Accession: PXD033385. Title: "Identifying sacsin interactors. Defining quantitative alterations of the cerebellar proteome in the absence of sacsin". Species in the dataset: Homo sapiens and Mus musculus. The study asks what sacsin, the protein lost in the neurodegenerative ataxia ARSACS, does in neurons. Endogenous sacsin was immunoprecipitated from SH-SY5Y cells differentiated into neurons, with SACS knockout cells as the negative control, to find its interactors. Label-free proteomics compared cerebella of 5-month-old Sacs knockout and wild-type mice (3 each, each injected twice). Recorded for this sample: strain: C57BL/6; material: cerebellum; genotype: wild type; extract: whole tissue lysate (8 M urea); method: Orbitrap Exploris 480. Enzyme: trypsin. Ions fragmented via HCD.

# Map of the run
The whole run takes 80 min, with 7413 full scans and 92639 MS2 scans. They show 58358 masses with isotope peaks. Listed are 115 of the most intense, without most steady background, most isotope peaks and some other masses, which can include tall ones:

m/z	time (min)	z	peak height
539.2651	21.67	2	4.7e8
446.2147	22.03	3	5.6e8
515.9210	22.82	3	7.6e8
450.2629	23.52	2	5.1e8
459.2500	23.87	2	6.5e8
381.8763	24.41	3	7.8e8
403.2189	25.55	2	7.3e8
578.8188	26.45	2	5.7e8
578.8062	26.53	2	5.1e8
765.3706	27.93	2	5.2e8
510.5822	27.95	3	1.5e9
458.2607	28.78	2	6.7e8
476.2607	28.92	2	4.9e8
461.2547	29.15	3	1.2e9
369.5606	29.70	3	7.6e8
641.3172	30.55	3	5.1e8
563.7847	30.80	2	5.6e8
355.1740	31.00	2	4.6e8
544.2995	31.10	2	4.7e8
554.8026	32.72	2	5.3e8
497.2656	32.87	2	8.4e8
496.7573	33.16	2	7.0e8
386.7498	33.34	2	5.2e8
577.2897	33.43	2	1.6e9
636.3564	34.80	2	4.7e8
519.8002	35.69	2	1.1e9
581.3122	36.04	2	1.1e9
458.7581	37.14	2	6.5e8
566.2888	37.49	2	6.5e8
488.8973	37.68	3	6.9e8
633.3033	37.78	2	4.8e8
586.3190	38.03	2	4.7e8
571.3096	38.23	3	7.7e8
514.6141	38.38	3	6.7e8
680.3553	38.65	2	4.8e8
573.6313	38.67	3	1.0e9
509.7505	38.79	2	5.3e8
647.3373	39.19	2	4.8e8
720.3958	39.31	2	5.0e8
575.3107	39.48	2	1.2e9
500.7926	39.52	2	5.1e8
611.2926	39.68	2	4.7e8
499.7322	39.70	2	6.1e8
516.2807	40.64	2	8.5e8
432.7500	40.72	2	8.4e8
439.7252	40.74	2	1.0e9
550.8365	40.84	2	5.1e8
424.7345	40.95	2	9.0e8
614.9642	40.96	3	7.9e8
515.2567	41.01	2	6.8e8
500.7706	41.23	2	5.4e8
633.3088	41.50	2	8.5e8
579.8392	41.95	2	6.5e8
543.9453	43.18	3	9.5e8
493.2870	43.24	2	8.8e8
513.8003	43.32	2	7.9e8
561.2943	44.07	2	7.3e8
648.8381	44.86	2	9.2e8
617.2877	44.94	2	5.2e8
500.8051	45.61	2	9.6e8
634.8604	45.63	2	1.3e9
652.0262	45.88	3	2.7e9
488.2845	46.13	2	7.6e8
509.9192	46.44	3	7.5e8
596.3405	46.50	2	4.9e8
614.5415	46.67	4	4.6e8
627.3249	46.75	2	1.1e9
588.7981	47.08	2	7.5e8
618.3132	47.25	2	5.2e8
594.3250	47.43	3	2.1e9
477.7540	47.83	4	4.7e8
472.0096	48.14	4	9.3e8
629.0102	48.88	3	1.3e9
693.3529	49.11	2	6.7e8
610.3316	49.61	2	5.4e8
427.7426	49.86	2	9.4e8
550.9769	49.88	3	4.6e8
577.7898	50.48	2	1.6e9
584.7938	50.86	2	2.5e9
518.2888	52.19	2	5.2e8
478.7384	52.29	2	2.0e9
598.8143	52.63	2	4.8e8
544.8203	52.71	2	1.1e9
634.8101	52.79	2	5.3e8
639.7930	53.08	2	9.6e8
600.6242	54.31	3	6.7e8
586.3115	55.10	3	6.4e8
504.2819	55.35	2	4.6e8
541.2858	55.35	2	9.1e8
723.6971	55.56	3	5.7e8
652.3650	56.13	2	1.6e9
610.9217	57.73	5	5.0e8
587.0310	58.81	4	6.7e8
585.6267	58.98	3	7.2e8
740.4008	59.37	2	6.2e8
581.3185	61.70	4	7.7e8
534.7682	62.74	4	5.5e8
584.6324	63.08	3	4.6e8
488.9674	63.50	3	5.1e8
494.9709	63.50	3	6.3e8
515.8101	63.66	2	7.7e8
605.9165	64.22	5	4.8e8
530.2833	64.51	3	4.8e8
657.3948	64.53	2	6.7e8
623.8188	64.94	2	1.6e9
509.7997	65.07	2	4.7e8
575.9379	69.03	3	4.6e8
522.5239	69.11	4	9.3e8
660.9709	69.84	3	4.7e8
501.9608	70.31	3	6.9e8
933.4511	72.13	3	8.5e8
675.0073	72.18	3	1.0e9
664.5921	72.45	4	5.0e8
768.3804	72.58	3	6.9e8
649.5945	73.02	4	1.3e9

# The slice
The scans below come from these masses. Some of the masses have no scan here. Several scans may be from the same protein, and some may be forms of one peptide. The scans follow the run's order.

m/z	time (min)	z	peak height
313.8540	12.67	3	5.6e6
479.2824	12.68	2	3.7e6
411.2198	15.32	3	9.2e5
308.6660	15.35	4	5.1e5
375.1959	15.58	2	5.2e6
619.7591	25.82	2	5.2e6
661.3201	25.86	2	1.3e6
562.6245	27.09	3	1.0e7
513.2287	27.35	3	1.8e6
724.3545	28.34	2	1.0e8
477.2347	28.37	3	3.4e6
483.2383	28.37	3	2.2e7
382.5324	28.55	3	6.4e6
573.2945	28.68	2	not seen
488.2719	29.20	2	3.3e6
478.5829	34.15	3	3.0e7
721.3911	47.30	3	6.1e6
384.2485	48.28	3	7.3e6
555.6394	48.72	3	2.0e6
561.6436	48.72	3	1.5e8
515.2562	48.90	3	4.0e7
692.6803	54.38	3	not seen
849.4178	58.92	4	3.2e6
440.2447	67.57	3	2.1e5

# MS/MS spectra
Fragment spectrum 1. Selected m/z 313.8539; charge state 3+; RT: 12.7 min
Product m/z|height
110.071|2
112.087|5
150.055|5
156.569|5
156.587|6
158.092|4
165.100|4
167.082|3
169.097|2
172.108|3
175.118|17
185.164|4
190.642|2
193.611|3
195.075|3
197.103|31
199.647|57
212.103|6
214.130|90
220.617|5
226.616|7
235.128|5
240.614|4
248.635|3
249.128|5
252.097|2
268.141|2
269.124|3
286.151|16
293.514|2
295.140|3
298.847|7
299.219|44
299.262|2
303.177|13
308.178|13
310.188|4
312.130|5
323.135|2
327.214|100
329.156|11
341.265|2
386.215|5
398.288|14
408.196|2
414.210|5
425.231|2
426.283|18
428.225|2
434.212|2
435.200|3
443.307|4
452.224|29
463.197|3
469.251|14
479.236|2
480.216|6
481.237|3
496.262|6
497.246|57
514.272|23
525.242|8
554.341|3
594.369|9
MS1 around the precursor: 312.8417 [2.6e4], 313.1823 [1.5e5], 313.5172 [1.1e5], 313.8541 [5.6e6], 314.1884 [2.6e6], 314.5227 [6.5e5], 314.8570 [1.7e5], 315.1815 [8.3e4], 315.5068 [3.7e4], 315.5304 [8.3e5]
Explained peaks: 175.118 = y1 | 303.177 = y2 | 386.215 = y3 | 193.611 = y3 2+ | 514.272 = y4 | 214.130 = b2 | 327.214 = b3 | 426.283 = b4 | 554.341 = b5 | 158.092 = y1-NH3 | 286.151 = y2-NH3 | 496.262 = y4-H2O | 497.246 = y4-NH3 | 248.635 = y4-H2O 2+ | 249.128 = y4-NH3 2+ | 197.103 = b2-NH3 | 310.188 = b3-NH3 | 299.219 = a3 | 398.288 = a4 | 308.178 = precursor-NH3 3+ | 212.103 = int. QT(-h2o) | 112.087 = R-NH3 immonium
What it could be:
1) GRLVQT(-h2o)QR (confidence 90%)
Protein: V-type proton ATPase subunit E 1 (Atp6v1e1, P50518) (or a close relative)

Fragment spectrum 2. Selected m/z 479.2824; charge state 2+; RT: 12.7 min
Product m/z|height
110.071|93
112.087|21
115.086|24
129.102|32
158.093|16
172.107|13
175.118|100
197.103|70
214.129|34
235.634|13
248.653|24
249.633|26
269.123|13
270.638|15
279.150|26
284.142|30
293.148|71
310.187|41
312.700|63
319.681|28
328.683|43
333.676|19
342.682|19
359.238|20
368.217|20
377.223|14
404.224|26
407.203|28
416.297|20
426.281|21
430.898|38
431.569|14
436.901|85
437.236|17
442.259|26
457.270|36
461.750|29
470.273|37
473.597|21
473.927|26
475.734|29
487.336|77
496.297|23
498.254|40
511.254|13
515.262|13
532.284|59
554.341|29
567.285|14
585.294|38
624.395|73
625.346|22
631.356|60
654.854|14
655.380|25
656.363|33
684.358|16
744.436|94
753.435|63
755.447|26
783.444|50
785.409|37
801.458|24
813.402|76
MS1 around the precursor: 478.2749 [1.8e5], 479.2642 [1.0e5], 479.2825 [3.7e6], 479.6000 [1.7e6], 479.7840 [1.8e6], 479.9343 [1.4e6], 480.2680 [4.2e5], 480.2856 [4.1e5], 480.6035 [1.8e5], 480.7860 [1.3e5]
Relative to scan 1, the neutral mass is about 18.01 Da heavier. Shared peaks include scan 1's b2, b4, b5 and y1. Shifted by that mass: that scan's y3 to 404.224, y4 to 532.284.
Explained peaks: 175.118 = y1 | 404.224 = y3 | 532.284 = y4 | 631.356 = y5 | 744.436 = y6 | 214.129 = b2 | 426.281 = b4 | 554.341 = b5 | 655.380 = b6 | 783.444 = b7 | 158.093 = y1-NH3 | 515.262 = y4-NH3 | 442.259 = y7-NH3 2+ | 197.103 = b2-NH3 | 310.187 = b3-NH3 | 319.681 = b6-NH3 2+ | 755.447 = a7 | 470.273 = precursor-H2O 2+ | 112.087 = R-NH3 immonium
What it could be:
1) GRLVQTQR (confidence 99%)
Protein: V-type proton ATPase subunit E 1 (Atp6v1e1, P50518) (or a close relative)
Likely co-fragmented peptide: FRGHSVEHALRK (3+), giving 416.297 = y3 | 487.336 = y4 | 498.254 = b4 | 624.395 = y5 | 684.358 = b6 | 753.435 = y6 | 813.402 = b7

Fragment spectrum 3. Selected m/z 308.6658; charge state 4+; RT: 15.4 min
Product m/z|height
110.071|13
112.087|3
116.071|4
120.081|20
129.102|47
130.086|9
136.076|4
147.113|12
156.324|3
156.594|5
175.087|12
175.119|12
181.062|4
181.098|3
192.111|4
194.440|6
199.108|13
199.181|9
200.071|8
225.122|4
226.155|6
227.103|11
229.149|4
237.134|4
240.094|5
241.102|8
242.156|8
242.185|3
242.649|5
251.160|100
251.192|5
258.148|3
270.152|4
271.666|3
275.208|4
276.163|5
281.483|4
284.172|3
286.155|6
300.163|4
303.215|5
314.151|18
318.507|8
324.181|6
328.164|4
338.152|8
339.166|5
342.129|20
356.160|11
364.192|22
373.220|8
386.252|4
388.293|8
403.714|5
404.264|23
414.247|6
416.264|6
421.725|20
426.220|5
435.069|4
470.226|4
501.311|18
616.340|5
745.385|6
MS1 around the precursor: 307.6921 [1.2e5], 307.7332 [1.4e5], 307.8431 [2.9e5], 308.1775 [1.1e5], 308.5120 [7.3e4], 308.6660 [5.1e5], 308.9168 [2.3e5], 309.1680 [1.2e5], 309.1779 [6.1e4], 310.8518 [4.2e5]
Explained peaks: 147.113 = y1 | 303.215 = y2 | 404.264 = y3 | 501.311 = y4 | 251.160 = y4 2+ | 616.340 = y5 | 745.385 = y6 | 421.725 = y7 2+ | 281.483 = y7 3+ | 324.181 = y8 3+ | 129.102 = y1-H2O | 130.086 = y1-NH3 | 386.252 = y3-H2O | 242.156 = y4-H2O 2+ | 242.649 = y4-NH3 2+ | 300.163 = y5-NH3 2+ | 364.192 = y6-H2O 2+ | 181.098 = int. PT-H2O | 199.108 = int. PT | 226.155 = int. KP | 227.103 = int. PE | 342.129 = int. PED | 373.220 = int. FKP | 470.226 = int. KPED | 112.087 = R-NH3 immonium | 120.081 = F immonium
What it could be:
1) NFKPEDPTRK (confidence 99%)
Protein: Dynamin-3 (Dnm3, Q8BZ98)

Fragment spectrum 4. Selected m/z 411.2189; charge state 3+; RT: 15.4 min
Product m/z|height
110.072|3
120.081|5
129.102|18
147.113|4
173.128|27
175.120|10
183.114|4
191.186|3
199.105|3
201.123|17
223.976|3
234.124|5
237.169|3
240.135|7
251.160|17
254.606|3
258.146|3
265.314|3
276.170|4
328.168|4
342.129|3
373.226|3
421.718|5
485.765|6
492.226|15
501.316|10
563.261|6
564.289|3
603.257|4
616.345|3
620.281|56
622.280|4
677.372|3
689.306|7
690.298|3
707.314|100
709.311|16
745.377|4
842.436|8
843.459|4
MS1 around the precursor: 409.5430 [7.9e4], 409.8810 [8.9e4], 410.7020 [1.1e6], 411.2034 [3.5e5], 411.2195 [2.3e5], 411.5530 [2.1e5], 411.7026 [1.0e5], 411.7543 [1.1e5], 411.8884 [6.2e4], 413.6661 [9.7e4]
Same neutral mass as scan 3, at another charge and at about the same time. Recurring here: that scan's y1, y4, y4 2+, y5, y6 and y7 2+.
Explained peaks: 147.113 = y1 | 501.316 = y4 | 251.160 = y4 2+ | 616.345 = y5 | 745.377 = y6 | 842.436 = y7 | 421.718 = y7 2+ | 485.765 = y8 2+ | 129.102 = y1-H2O | 234.124 = a2 | 120.081 = F immonium
What it could be:
1) NFKPEDPTRK (confidence 99%)
Protein: Dynamin-3 (Dnm3, Q8BZ98)

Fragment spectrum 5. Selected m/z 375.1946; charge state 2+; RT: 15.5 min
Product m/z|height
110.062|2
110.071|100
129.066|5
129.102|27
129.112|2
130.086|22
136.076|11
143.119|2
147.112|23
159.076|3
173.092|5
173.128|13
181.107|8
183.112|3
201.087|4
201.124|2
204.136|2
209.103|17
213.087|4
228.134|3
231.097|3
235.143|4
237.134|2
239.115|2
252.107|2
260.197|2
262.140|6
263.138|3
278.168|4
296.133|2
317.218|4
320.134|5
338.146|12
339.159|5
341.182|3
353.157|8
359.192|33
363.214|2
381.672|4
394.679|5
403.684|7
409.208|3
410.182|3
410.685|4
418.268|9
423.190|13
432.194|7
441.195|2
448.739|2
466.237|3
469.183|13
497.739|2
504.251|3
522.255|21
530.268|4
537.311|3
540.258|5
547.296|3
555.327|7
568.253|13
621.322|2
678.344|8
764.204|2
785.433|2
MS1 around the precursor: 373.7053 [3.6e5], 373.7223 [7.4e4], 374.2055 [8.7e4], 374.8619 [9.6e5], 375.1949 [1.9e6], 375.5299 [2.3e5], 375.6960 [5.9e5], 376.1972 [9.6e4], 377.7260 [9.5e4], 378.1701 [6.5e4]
Explained peaks: 147.112 = y1 | 262.140 = y2 | 359.192 = y3 | 522.255 = y4 | 621.322 = y5 | 678.344 = y6 | 129.066 = b2 | 228.134 = b3 | 129.102 = y1-H2O | 130.086 = y1-NH3 | 341.182 = y3-H2O | 136.076 = Y immonium
What it could be:
1) AGVYPDK (confidence 99%)
Protein: Dynamin-3 (Dnm3, Q8BZ98)
Likely co-fragmented peptide: HAEMVHTGLK (3+), giving 209.103 = b2 | 260.197 = y2 | 317.218 = y3 | 338.146 = b3 | 418.268 = y4 | 469.183 = b4 | 555.327 = y5 | 568.253 = b5 | 785.433 = y7

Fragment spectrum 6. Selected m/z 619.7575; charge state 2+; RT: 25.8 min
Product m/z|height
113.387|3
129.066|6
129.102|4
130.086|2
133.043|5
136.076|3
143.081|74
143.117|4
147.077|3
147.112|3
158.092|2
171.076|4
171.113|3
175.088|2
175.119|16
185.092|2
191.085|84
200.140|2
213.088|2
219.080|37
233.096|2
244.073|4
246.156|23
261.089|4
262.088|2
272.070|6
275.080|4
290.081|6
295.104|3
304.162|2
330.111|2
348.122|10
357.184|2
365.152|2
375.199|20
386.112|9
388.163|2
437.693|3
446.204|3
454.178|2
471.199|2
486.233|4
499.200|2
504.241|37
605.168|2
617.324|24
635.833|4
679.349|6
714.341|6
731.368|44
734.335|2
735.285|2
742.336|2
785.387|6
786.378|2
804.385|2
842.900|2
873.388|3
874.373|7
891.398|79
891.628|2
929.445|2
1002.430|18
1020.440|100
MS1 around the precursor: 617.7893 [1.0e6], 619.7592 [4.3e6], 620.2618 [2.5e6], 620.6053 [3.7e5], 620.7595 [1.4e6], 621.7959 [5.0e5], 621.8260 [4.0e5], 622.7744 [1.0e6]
Explained peaks: 175.119 = y1 | 246.156 = y2 | 375.199 = y3 | 504.241 = y4 | 617.324 = y5 | 731.368 = y6 | 891.398 = y7 | 446.204 = y7 2+ | 1020.440 = y8 | 219.080 = b2 | 348.122 = b3 | 735.285 = b6 | 158.092 = y1-NH3 | 357.184 = y3-H2O | 486.233 = y4-H2O | 714.341 = y6-NH3 | 873.388 = y7-H2O | 874.373 = y7-NH3 | 437.693 = y7-NH3 2+ | 1002.430 = y8-H2O | 330.111 = b3-H2O | 605.168 = b5-NH3 | 191.085 = a2 | 233.096 = int. ME-CO | 261.089 = int. ME | 262.088 = int. EC(cam)-CO | 272.070 = int. EC(cam)-H2O | 275.080 = int. C(cam)N | 290.081 = int. EC(cam) | 388.163 = int. C(cam)NL | 133.043 = C(cam) immonium
What it could be:
1) SMEC(cam)NLEEAR (confidence 99%)
Protein: Homer protein homolog 3 (Homer3, Q99JP6)

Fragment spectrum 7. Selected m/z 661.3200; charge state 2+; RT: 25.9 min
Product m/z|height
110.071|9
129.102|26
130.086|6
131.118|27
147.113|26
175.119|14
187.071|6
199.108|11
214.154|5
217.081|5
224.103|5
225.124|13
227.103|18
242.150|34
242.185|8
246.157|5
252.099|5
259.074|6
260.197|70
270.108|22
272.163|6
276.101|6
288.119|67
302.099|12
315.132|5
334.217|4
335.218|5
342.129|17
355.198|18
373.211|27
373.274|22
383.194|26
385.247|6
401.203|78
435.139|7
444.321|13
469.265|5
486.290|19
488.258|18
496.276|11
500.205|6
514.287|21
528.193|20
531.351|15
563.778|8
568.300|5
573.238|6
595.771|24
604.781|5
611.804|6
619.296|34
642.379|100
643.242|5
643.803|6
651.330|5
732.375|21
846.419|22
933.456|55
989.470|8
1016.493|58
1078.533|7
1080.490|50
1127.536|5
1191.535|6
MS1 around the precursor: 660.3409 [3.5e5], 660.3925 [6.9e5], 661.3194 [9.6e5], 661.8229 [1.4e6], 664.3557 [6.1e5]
Explained peaks: 175.119 = y1 | 246.157 = y2 | 488.258 = y4 | 619.296 = y5 | 732.375 = y6 | 846.419 = y7 | 933.456 = y8 | 1080.490 = y9 | 604.781 = y10 2+ | 242.150 = b2 | 1016.493 = y9-CH4SO | 1191.535 = y10-NH3 | 595.771 = y10-H2O 2+ | 225.124 = b2-NH3 | 573.238 = b5-NH3 | 214.154 = a2
What it could be:
1) IQM(ox)SNLMNQAR (confidence 99%)
Protein: V-type proton ATPase subunit E 1 (Atp6v1e1, P50518)

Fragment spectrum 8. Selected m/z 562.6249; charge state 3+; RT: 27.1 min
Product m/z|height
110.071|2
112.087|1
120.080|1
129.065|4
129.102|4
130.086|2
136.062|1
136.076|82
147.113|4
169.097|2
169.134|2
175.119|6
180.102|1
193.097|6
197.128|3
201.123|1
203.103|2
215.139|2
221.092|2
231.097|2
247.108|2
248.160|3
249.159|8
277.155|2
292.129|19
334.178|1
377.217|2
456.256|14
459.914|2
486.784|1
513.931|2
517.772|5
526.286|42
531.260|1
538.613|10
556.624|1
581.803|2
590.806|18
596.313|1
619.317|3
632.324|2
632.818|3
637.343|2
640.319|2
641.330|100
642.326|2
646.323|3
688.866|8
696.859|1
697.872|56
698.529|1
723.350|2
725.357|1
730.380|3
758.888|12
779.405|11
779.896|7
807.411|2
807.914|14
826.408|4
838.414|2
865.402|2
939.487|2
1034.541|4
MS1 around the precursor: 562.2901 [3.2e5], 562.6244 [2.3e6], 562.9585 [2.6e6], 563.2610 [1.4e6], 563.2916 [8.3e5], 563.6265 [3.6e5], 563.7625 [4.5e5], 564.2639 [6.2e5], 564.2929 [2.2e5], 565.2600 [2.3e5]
Explained peaks: 175.119 = y1 | 456.256 = y4 | 526.286 = y9 2+ | 590.806 = y10 2+ | 641.330 = y11 2+ | 697.872 = y12 2+ | 779.405 = y13 2+ | 807.914 = y14 2+ | 129.065 = b2 | 292.129 = b3 | 838.414 = y7-NH3 | 1034.541 = y9-NH3 | 517.772 = y9-NH3 2+ | 581.803 = y10-H2O 2+ | 632.324 = y11-H2O 2+ | 632.818 = y11-NH3 2+ | 688.866 = y12-H2O 2+ | 556.624 = precursor-H2O 3+ | 169.134 = int. PV-CO | 193.097 = int. GY-CO | 197.128 = int. PV | 203.103 = int. TE-CO | 215.139 = int. LT | 221.092 = int. GY | 231.097 = int. TE | 249.159 = int. YL-CO | 277.155 = int. YL | 334.178 = int. GYL | 596.313 = int. PVNRE | 112.087 = R-NH3 immonium | 136.076 = Y immonium
What it could be:
1) AGYLTEPVNREPPSR (confidence 99%)
Protein: Glycerol-3-phosphate dehydrogenase, mitochondrial (Gpd2, Q64521)

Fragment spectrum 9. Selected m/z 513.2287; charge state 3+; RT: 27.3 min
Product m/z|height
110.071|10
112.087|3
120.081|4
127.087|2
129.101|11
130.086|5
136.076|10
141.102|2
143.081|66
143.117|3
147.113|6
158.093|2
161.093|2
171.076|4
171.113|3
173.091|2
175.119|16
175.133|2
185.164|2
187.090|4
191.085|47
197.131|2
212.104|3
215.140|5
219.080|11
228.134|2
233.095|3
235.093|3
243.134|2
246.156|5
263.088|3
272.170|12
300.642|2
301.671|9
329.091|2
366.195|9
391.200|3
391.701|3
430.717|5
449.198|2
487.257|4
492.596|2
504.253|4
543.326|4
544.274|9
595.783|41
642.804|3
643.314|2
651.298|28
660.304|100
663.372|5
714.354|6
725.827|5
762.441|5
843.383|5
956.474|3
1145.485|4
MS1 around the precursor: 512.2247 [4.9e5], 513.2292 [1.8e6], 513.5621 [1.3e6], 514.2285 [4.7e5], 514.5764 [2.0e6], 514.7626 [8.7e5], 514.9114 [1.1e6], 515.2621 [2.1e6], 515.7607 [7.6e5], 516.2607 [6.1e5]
Compared with scan 6, the neutral mass is about 299.16 Da heavier. Shared peaks include that scan's b2 and y1. Moved by the same mass, divided by the ion's charge: that scan's y7 2+ to 595.783 (y10 2+ here).
Explained peaks: 175.119 = y1 | 301.671 = y5 2+ | 366.195 = y6 2+ | 430.717 = y7 2+ | 487.257 = y8 2+ | 544.274 = y9 2+ | 595.783 = y10 2+ | 660.304 = y11 2+ | 725.827 = y12 2+ | 219.080 = b2 | 158.093 = y1-NH3 | 714.354 = y6-NH3 | 843.383 = y7-NH3 | 956.474 = y8-NH3 | 651.298 = y11-H2O 2+ | 1145.485 = b10-H2O | 191.085 = a2 | 215.140 = int. LE-CO | 228.134 = int. NL | 243.134 = int. LE | 112.087 = R-NH3 immonium
What it could be:
1) SMECNLEEARAER (confidence 99%)
Protein: Homer protein homolog 3 (Homer3, Q99JP6)

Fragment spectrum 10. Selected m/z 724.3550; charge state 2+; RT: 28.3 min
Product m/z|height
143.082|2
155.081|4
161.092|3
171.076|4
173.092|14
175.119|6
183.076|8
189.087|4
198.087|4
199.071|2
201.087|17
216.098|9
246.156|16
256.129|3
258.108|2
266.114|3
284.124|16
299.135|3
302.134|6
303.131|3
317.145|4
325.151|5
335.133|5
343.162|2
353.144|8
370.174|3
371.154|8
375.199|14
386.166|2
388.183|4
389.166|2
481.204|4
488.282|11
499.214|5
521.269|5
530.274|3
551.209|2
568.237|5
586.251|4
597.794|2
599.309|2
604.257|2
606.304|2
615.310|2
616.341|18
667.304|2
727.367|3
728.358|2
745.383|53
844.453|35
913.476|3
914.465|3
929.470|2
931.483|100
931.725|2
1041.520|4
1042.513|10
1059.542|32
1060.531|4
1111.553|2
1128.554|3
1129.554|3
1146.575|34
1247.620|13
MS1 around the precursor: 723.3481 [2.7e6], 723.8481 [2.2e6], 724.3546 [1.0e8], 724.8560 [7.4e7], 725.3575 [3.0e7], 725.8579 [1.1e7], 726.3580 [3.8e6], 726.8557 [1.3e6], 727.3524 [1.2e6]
Explained peaks: 175.119 = y1 | 246.156 = y2 | 375.199 = y3 | 488.282 = y4 | 616.341 = y5 | 745.383 = y6 | 844.453 = y7 | 931.483 = y8 | 1059.542 = y9 | 530.274 = y9 2+ | 1146.575 = y10 | 1247.620 = y11 | 201.087 = b2 | 302.134 = b3 | 389.166 = b4 | 604.257 = b6 | 599.309 = y5-NH3 | 727.367 = y6-H2O | 728.358 = y6-NH3 | 913.476 = y8-H2O | 914.465 = y8-NH3 | 1042.513 = y9-NH3 | 521.269 = y9-H2O 2+ | 1128.554 = y10-H2O | 1129.554 = y10-NH3 | 615.310 = y11-H2O 2+ | 183.076 = b2-H2O | 284.124 = b3-H2O | 371.154 = b4-H2O | 499.214 = b5-H2O | 586.251 = b6-H2O | 173.092 = a2 | 161.092 = int. TS-CO | 171.076 = int. TS-H2O | 189.087 = int. TS | 198.087 = int. SQ-H2O | 216.098 = int. SQ | 258.108 = int. EQ | 299.135 = int. TSQ-H2O | 303.131 = int. SQS | 317.145 = int. TSQ | 388.183 = int. ATSQ
What it could be:
1) EATSQSVEQLEAR (confidence 99%)
Protein: Homer protein homolog 3 (Homer3, Q99JP6)

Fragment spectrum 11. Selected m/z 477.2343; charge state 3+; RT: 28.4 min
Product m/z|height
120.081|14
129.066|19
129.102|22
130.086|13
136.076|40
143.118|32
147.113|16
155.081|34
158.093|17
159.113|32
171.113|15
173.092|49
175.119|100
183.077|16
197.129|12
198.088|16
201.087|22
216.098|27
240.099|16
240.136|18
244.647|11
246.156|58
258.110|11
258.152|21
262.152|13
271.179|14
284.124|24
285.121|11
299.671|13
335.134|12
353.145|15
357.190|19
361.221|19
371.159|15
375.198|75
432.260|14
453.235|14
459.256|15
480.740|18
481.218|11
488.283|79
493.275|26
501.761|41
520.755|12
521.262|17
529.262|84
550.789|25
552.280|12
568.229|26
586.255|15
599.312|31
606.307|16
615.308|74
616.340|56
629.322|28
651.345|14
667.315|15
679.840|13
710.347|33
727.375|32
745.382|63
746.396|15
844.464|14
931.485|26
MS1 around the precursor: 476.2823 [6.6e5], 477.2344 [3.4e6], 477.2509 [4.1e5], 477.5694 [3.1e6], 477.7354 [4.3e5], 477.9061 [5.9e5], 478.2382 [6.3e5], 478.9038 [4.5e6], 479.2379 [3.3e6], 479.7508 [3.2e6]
Explained peaks: 175.119 = y1 | 246.156 = y2 | 375.198 = y3 | 488.283 = y4 | 244.647 = y4 2+ | 616.340 = y5 | 745.382 = y6 | 844.464 = y7 | 931.485 = y8 | 615.308 = y11 2+ | 201.087 = b2 | 371.159 = b4 | 586.255 = b6 | 158.093 = y1-NH3 | 357.190 = y3-H2O | 599.312 = y5-NH3 | 299.671 = y5-H2O 2+ | 727.375 = y6-H2O | 521.262 = y9-H2O 2+ | 606.307 = y11-H2O 2+ | 183.077 = b2-H2O | 284.124 = b3-H2O | 353.145 = b4-H2O | 568.229 = b6-H2O | 667.315 = b7-H2O | 173.092 = a2 | 198.088 = int. S(-h2o)Q | 216.098 = int. QS | 240.099 = int. EQ-H2O | 258.110 = int. EQ | 285.121 = int. S(-h2o)QS
What it could be:
1) EATS(-h2o)QSVEQLEAR (confidence 45%)
2) EAT(-h2o)SQSVEQLEAR (confidence 40%)
Protein: Homer protein homolog 3 (Homer3, Q99JP6)

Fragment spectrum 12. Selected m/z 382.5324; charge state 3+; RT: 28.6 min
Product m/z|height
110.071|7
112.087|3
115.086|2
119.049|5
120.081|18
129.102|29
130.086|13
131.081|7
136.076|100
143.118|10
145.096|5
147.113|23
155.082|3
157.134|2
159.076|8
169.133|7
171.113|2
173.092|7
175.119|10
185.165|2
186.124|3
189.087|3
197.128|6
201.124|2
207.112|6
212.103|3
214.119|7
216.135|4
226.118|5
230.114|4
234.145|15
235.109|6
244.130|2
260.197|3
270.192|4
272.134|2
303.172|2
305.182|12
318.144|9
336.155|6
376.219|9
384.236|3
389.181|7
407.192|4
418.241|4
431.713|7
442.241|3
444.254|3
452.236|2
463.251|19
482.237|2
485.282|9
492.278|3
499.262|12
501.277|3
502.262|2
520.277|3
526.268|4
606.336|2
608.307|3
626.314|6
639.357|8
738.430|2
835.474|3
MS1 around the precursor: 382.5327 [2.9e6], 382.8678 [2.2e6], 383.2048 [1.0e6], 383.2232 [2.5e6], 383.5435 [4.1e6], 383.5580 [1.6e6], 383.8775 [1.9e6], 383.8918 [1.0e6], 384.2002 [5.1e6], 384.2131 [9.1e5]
Explained peaks: 147.113 = y1 | 234.145 = y2 | 305.182 = y3 | 376.219 = y4 | 463.251 = y5 | 626.314 = y6 | 235.109 = b2 | 336.155 = b3 | 407.192 = b4 | 520.277 = b5 | 129.102 = y1-H2O | 130.086 = y1-NH3 | 216.135 = y2-H2O | 608.307 = y6-H2O | 318.144 = b3-H2O | 389.181 = b4-H2O | 502.262 = b5-H2O | 207.112 = a2 | 492.278 = a5 | 131.081 = int. SA-CO | 145.096 = int. AT-CO | 155.082 = int. AT-H2O | 159.076 = int. SA | 173.092 = int. AT | 212.103 = int. SAA-H2O | 226.118 = int. ATA-H2O | 230.114 = int. SAA | 244.130 = int. ATA | 136.076 = Y immonium
What it could be:
1) YATALYSAASK (confidence 99%)
Protein: ATP synthase peripheral stalk subunit OSCP, mitochondrial (Atp5po, Q9DB20)

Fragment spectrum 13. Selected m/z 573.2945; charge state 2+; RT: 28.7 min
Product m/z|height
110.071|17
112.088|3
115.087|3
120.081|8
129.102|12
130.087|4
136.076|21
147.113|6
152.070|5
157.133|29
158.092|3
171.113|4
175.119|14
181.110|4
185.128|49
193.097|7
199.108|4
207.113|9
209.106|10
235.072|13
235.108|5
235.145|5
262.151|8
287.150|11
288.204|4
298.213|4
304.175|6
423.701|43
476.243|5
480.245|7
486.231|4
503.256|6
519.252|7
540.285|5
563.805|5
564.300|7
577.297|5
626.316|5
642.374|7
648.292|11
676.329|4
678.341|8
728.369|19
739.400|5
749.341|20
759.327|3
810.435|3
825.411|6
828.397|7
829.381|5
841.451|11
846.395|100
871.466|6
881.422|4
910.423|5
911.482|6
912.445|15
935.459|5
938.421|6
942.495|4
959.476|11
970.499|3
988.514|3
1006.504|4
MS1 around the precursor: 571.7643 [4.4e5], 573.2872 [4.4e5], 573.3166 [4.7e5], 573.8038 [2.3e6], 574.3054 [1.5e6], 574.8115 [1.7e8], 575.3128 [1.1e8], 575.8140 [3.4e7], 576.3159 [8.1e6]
The same neutral mass as scan 12, at another charge and at about the same time. Recurring here: that scan's b2, y1 and y6.
Explained peaks: 147.113 = y1 | 626.316 = y6 | 739.400 = y7 | 810.435 = y8 | 911.482 = y9 | 235.108 = b2 | 912.445 = b9 | 129.102 = y1-H2O | 130.087 = y1-NH3 | 207.113 = a2 | 136.076 = Y immonium
What it could be:
1) YATALYSAASK (confidence 90%)
Protein: ATP synthase peripheral stalk subunit OSCP, mitochondrial (Atp5po, Q9DB20)
Likely co-fragmented peptide: FRLPQPSSGR (2+), giving 175.119 = y1 | 304.175 = b2 | 503.256 = y5 | 642.374 = b5 | 728.369 = y7 | 841.451 = y8

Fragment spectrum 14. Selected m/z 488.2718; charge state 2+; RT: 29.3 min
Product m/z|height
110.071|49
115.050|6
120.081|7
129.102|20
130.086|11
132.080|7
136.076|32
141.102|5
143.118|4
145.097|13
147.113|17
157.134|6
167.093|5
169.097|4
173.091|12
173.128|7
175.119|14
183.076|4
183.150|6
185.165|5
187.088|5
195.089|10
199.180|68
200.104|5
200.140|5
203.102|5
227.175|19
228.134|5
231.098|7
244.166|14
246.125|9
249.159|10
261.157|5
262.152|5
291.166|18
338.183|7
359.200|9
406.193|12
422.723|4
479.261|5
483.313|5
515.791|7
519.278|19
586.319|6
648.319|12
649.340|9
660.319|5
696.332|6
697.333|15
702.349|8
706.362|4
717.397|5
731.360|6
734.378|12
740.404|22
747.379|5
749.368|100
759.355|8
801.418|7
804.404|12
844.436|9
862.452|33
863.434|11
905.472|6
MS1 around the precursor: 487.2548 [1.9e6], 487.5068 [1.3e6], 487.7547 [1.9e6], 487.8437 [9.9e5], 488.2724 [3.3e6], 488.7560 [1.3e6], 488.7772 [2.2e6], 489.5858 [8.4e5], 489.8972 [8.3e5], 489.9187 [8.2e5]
Explained peaks: 147.113 = y1 | 291.166 = y3 | 406.193 = y4 | 519.278 = y5 | 648.319 = y6 | 749.368 = y7 | 862.452 = y8 | 227.175 = b2 | 129.102 = y1-H2O | 130.086 = y1-NH3 | 195.089 = y4-NH3 2+ | 731.360 = y7-H2O | 844.436 = y8-H2O | 422.723 = y8-H2O 2+ | 199.180 = a2 | 479.261 = precursor-H2O 2+ | 203.102 = int. TE-CO | 231.098 = int. TE
What it could be:
1) ILTELDGSK (confidence 99%)
Protein: Sperm-associated antigen 1 (Spag1, Q80ZX8)

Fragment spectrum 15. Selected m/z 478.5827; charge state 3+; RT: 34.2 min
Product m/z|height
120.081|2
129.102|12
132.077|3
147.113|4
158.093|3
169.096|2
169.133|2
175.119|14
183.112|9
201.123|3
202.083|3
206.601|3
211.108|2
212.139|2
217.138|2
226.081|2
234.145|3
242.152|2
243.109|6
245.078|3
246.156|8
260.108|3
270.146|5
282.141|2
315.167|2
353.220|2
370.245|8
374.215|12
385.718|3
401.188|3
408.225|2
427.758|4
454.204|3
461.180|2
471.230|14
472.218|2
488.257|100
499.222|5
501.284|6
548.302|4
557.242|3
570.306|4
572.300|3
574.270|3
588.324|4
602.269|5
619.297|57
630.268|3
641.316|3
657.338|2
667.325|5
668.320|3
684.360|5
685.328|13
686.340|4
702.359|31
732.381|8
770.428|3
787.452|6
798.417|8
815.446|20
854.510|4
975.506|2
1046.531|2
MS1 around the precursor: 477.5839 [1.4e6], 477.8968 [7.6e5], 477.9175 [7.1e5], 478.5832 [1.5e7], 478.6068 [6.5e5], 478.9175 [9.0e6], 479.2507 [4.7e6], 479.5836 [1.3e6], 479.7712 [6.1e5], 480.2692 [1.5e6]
Against scan 7, the neutral mass is about 112.10 Da heavier. The peaks in common include scan 7's y1, y2, y4, y5 and y6.
Explained peaks: 175.119 = y1 | 246.156 = y2 | 374.215 = y3 | 488.257 = y4 | 619.297 = y5 | 732.381 = y6 | 370.245 = b3 | 501.284 = b4 | 702.359 = b6 | 815.446 = b7 | 408.225 = b7 2+ | 158.093 = y1-NH3 | 471.230 = y4-NH3 | 602.269 = y5-NH3 | 353.220 = b3-NH3 | 570.306 = b5-H2O | 685.328 = b6-NH3 | 798.417 = b7-NH3 | 787.452 = a7 | 202.083 = int. SN | 243.109 = int. NQ | 260.108 = int. QM | 315.167 = int. SNL | 461.180 = int. QMSN
What it could be:
1) KIQMSNLMNQAR (confidence 99%)
Protein: V-type proton ATPase subunit E 1 (Atp6v1e1, P50518)

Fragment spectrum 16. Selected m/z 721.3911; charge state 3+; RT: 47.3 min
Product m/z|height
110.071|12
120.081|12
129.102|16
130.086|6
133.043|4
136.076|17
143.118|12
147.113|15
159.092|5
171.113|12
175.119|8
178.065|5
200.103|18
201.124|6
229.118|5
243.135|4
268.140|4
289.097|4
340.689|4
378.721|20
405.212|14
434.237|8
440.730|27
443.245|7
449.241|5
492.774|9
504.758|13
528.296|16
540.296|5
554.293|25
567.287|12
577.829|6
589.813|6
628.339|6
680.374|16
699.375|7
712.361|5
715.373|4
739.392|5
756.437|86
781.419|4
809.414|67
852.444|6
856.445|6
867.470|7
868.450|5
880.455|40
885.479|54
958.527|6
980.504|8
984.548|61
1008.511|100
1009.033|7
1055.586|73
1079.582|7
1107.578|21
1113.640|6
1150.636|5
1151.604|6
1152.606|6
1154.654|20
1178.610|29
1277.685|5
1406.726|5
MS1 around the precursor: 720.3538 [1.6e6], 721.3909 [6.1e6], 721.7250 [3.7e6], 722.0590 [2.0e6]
Explained peaks: 147.113 = y1 | 756.437 = y7 | 378.721 = y7 2+ | 885.479 = y8 | 443.245 = y8 2+ | 984.548 = y9 | 492.774 = y9 2+ | 1055.586 = y10 | 528.296 = y10 2+ | 1154.654 = y11 | 577.829 = y11 2+ | 268.140 = b2 | 567.287 = b5 | 680.374 = b6 | 340.689 = b6 2+ | 809.414 = b7 | 405.212 = b7 2+ | 880.455 = b8 | 440.730 = b8 2+ | 1008.511 = b9 | 504.758 = b9 2+ | 1107.578 = b10 | 554.293 = b10 2+ | 1178.610 = b11 | 589.813 = b11 2+ | 1277.685 = b12 | 1406.726 = b13 | 129.102 = y1-H2O | 130.086 = y1-NH3 | 867.470 = y8-H2O | 868.450 = y8-NH3 | 434.237 = y8-H2O 2+ | 781.419 = a7 | 1079.582 = a10 | 143.118 = int. VA-CO | 171.113 = int. VA | 200.103 = int. AQ | 201.124 = int. VE-CO | 229.118 = int. VE | 243.135 = int. EL
What it could be:
1) (pyro)-QRVAELEAQVAVEPVRAGEK (confidence 99%)
Protein: Homer protein homolog 3 (Homer3, Q99JP6)

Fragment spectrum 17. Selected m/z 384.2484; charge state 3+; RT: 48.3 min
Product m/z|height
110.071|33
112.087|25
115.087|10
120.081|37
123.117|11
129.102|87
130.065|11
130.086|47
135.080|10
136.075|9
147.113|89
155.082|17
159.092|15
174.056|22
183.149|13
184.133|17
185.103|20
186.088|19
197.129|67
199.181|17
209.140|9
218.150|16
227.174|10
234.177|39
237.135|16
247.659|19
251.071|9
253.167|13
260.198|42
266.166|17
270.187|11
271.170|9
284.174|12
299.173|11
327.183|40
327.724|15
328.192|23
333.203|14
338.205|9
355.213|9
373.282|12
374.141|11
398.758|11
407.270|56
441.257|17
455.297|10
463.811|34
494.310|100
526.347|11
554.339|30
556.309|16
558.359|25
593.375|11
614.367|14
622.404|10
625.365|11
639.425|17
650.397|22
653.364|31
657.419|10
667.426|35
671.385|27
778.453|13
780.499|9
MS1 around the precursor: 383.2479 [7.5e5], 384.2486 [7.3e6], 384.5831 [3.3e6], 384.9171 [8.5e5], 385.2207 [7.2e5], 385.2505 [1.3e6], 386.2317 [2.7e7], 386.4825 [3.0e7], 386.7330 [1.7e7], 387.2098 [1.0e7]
Explained peaks: 147.113 = y1 | 260.198 = y2 | 373.282 = y3 | 558.359 = y5 | 657.419 = y6 | 407.270 = y7 2+ | 463.811 = y8 2+ | 338.205 = b3 | 494.310 = b4 | 247.659 = b4 2+ | 593.375 = b5 | 650.397 = b6 | 778.453 = b7 | 129.102 = y1-H2O | 130.086 = y1-NH3 | 271.170 = y5-NH3 2+ | 398.758 = y7-NH3 2+ | 455.297 = y8-NH3 2+ | 197.129 = a2 | 622.404 = a6 | 186.088 = int. GQ | 199.181 = int. LL-CO | 227.174 = int. LL | 299.173 = int. GQL | 441.257 = int. RVGQ | 112.087 = R-NH3 immonium
What it could be:
1) (pyro)-ELLRVGQLLK (confidence 75%)
Protein: ATP synthase peripheral stalk subunit OSCP, mitochondrial (Atp5po, Q9DB20), if the peptide is right

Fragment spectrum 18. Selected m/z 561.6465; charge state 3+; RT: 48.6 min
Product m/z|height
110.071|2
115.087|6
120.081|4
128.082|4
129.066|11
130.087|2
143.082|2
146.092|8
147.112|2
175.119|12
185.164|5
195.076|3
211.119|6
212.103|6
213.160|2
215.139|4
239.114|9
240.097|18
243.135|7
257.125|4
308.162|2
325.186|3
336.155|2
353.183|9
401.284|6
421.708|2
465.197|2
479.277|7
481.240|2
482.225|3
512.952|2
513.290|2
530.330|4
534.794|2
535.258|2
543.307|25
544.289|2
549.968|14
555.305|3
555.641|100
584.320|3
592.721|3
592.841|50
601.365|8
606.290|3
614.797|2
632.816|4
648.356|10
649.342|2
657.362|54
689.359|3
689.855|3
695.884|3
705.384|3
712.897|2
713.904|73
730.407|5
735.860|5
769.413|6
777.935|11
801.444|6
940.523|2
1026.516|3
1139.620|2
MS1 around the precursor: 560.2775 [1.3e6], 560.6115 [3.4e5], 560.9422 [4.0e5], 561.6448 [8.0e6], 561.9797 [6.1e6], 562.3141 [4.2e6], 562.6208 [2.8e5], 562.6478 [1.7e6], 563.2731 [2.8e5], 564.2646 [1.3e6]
Explained peaks: 175.119 = y1 | 401.284 = y3 | 530.330 = y4 | 601.365 = y5 | 730.407 = y6 | 801.444 = y7 | 479.277 = y8 2+ | 543.307 = y9 2+ | 592.841 = y10 2+ | 657.362 = y11 2+ | 713.904 = y12 2+ | 777.935 = y13 2+ | 257.125 = b2 | 940.523 = y8-NH3 | 534.794 = y9-NH3 2+ | 648.356 = y11-H2O 2+ | 705.384 = y12-NH3 2+ | 769.413 = y13-NH3 2+ | 239.114 = b2-H2O | 240.097 = b2-NH3 | 353.183 = b3-NH3 | 481.240 = b4-H2O | 482.225 = b4-NH3 | 632.816 = b11-H2O 2+ | 689.359 = b12-H2O 2+ | 689.855 = b12-NH3 2+ | 555.641 = precursor-H2O 3+ | 215.139 = int. LE-CO | 243.135 = int. LE
What it could be:
1) QQLEVQRAEAELLR (confidence 99%)
Protein: Homer protein homolog 3 (Homer3, Q99JP6)

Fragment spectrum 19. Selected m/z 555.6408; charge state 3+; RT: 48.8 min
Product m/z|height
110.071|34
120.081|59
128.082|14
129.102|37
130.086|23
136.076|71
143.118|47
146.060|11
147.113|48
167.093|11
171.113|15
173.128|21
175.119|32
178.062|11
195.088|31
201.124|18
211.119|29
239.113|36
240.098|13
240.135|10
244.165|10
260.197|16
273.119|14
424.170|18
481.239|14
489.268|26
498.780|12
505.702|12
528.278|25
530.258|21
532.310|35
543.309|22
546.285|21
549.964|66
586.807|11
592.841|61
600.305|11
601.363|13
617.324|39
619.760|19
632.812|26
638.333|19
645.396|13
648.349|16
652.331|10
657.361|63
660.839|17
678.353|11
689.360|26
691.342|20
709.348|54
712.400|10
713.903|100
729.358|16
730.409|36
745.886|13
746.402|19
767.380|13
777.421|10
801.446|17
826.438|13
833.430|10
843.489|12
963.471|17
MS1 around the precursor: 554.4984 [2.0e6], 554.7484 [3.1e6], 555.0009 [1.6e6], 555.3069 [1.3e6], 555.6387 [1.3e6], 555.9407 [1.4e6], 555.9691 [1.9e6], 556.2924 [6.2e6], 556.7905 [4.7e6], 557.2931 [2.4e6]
Explained peaks: none
What it could be: none found

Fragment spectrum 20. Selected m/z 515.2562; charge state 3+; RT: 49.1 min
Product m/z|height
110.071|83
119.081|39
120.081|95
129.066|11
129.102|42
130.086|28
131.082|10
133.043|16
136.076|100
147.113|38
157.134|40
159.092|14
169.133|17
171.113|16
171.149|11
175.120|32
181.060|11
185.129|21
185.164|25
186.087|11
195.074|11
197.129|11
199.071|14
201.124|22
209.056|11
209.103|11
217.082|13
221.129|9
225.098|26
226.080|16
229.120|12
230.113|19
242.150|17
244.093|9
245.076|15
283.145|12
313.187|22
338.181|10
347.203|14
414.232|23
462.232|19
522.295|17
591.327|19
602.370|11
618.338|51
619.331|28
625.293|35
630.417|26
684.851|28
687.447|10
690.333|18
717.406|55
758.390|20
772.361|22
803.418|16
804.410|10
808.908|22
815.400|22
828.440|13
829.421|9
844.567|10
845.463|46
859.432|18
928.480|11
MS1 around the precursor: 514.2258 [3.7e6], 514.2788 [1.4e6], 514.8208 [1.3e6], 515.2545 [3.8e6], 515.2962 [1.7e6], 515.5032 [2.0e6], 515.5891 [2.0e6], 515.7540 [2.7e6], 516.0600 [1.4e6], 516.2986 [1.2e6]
Explained peaks: 175.120 = y1 | 347.203 = y3 | 462.232 = y4 | 625.293 = y5 | 772.361 = y6 | 209.103 = b2 | 522.295 = b5 | 591.327 = b6-H2O | 110.071 = H immonium | 120.081 = F immonium | 136.076 = Y immonium
What it could be:
1) HALTVSYFYDATR (confidence 99%)
Protein: Homer protein homolog 3 (Homer3, Q99JP6)

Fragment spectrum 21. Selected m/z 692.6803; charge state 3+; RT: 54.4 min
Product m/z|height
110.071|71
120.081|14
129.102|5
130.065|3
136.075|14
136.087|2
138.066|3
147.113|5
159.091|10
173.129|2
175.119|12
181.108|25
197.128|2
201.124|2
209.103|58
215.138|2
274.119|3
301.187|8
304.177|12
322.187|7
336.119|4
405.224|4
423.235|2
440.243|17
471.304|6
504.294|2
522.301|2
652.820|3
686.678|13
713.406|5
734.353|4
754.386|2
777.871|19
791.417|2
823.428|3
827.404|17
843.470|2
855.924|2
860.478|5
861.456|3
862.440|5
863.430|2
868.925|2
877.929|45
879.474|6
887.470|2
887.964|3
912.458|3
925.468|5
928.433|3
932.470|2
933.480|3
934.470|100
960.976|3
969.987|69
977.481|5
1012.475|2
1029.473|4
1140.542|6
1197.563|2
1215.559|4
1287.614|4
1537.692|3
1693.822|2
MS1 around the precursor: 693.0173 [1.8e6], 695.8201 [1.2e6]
Relative to scan 20, the neutral mass is about 532.27 Da heavier. The peaks in common include scan 20's b2, b5 and y1. Moved by the same mass: that scan's y3 to 879.474 (y7 here).
Explained peaks: 175.119 = y1 | 879.474 = y7 | 440.243 = y7 2+ | 652.820 = y10 2+ | 734.353 = y11 2+ | 777.871 = y12 2+ | 827.404 = y13 2+ | 877.929 = y14 2+ | 934.470 = y15 2+ | 969.987 = y16 2+ | 209.103 = b2 | 322.187 = b3 | 423.235 = b4 | 522.301 = b5 | 1197.563 = b10 | 791.417 = y6-NH3 | 977.481 = y8-NH3 | 1140.542 = y9-NH3 | 1287.614 = y10-NH3 | 1537.692 = y12-NH3 | 868.925 = y14-H2O 2+ | 925.468 = y15-H2O 2+ | 960.976 = y16-H2O 2+ | 304.177 = b3-H2O | 405.224 = b4-H2O | 504.294 = b5-H2O | 754.386 = b7-H2O | 181.108 = a2 | 686.678 = precursor-H2O 3+ | 173.129 = int. TV-CO | 197.128 = int. LT-H2O | 201.124 = int. TV | 215.138 = int. LT | 110.071 = H immonium | 120.081 = F immonium | 136.075 = Y immonium
What it could be:
1) HALTVSYFYDATRNVYR (confidence 99%)
Protein: Homer protein homolog 3 (Homer3, Q99JP6)

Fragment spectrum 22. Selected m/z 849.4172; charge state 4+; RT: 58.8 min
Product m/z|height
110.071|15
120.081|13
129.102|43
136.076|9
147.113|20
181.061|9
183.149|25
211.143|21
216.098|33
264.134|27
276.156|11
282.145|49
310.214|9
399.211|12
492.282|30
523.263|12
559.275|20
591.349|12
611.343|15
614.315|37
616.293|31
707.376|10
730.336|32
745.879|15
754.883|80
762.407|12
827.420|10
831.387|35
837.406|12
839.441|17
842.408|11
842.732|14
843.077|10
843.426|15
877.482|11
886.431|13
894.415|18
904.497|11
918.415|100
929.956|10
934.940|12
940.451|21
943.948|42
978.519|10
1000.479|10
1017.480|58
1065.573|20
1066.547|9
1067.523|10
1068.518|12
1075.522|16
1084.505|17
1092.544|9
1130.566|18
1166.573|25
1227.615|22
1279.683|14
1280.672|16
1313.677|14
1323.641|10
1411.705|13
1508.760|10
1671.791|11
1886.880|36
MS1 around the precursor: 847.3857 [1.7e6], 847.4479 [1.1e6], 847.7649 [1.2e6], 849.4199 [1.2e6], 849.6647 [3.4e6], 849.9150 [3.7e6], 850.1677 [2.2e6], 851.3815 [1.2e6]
Explained peaks: 147.113 = y1 | 276.156 = y2 | 559.275 = y5 | 616.293 = y6 | 730.336 = y7 | 831.387 = y8 | 918.415 = y9 | 1017.480 = y10 | 1130.566 = y11 | 1227.615 = y12 | 614.315 = y12 2+ | 1411.705 = y14 | 1508.760 = y15 | 754.883 = y15 2+ | 216.098 = b2 | 894.415 = b18 2+ | 1886.880 = b19 | 943.948 = b19 2+ | 1084.505 = b22 2+ | 129.102 = y1-H2O | 745.879 = y15-H2O 2+ | 934.940 = b19-H2O 2+ | 1075.522 = b22-H2O 2+ | 183.149 = int. PL-CO | 211.143 = int. PL | 264.134 = int. PPS-H2O | 282.145 = int. PPS | 310.214 = int. PLV | 492.282 = int. PPSPL | 591.349 = int. PPSPLV | 110.071 = H immonium | 120.081 = F immonium
What it could be:
1) SQDGGEFTSTGLALASHQVPPSPLVSTNGPGEEK (confidence 90%)
Protein: Homer protein homolog 3 (Homer3, Q99JP6)

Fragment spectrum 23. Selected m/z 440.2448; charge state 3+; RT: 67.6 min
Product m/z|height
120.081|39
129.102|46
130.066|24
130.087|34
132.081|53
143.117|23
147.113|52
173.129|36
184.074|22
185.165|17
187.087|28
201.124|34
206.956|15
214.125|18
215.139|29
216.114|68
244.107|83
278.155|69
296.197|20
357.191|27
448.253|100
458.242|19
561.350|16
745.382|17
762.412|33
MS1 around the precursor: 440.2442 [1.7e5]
Explained peaks: 147.113 = y1 | 278.155 = y2 | 448.253 = y4 | 561.350 = y5 | 762.412 = y7 | 244.107 = b2 | 357.191 = b3 | 458.242 = b4 | 129.102 = y1-H2O | 130.087 = y1-NH3 | 745.382 = y7-NH3 | 216.114 = a2 | 173.129 = int. TV-CO | 201.124 = int. TV | 215.139 = int. LT
What it could be:
1) GWLTVSNIGIMK (confidence 99%)
Protein: Dynamin-3 (Dnm3, Q8BZ98)

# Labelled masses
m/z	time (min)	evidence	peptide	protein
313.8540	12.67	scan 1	GRLVQT(-h2o)QR	Atp6v1e1 (or a close relative)
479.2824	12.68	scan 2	GRLVQTQR	Atp6v1e1 (or a close relative)
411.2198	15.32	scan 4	NFKPEDPTRK	Dnm3
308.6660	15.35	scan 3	NFKPEDPTRK	Dnm3
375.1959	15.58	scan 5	AGVYPDK	Dnm3
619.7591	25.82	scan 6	SMEC(cam)NLEEAR	Homer3
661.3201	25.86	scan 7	IQM(ox)SNLMNQAR	Atp6v1e1
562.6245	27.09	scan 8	AGYLTEPVNREPPSR	Gpd2
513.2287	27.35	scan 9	SMECNLEEARAER	Homer3
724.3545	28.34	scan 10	EATSQSVEQLEAR	Homer3
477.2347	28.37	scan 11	EATS(-h2o)QSVEQLEAR (site uncertain)	Homer3
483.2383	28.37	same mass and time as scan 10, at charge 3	EATSQSVEQLEAR	Homer3
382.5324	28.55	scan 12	YATALYSAASK	Atp5po
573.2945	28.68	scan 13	YATALYSAASK	Atp5po
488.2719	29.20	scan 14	ILTELDGSK	Spag1
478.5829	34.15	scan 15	KIQMSNLMNQAR	Atp6v1e1
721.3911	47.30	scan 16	(pyro)-QRVAELEAQVAVEPVRAGEK	Homer3
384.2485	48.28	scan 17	(pyro)-ELLRVGQLLK (uncertain)	Atp5po, if the peptide is right
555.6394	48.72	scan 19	unlabelled	-
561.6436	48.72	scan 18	QQLEVQRAEAELLR	Homer3
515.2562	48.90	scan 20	HALTVSYFYDATR	Homer3
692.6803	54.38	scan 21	HALTVSYFYDATRNVYR	Homer3
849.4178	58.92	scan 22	SQDGGEFTSTGLALASHQVPPSPLVSTNGPGEEK	Homer3
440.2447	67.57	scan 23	GWLTVSNIGIMK	Dnm3

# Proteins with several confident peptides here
- Scans 1, 2, 7 and 15: 3 peptides of V-type proton ATPase subunit E 1 (Atp6v1e1, P50518). These scans cover residues 43-50 and 69-80 of its 226 residues. 1 of the peptides could also come from a close relative.
- Scans 3, 4, 5 and 23: 3 peptides of Dynamin-3 (Dnm3, Q8BZ98). These scans cover residues 316-325, 520-531 and 619-625 of its 863 residues.
- Scans 6, 9, 10, 11, 16, 18, 20, 21 and 22: 8 peptides of Homer protein homolog 3 (Homer3, Q99JP6). These scans cover residues 33-49, 120-153, 215-261 and 308-320 of its 356 residues.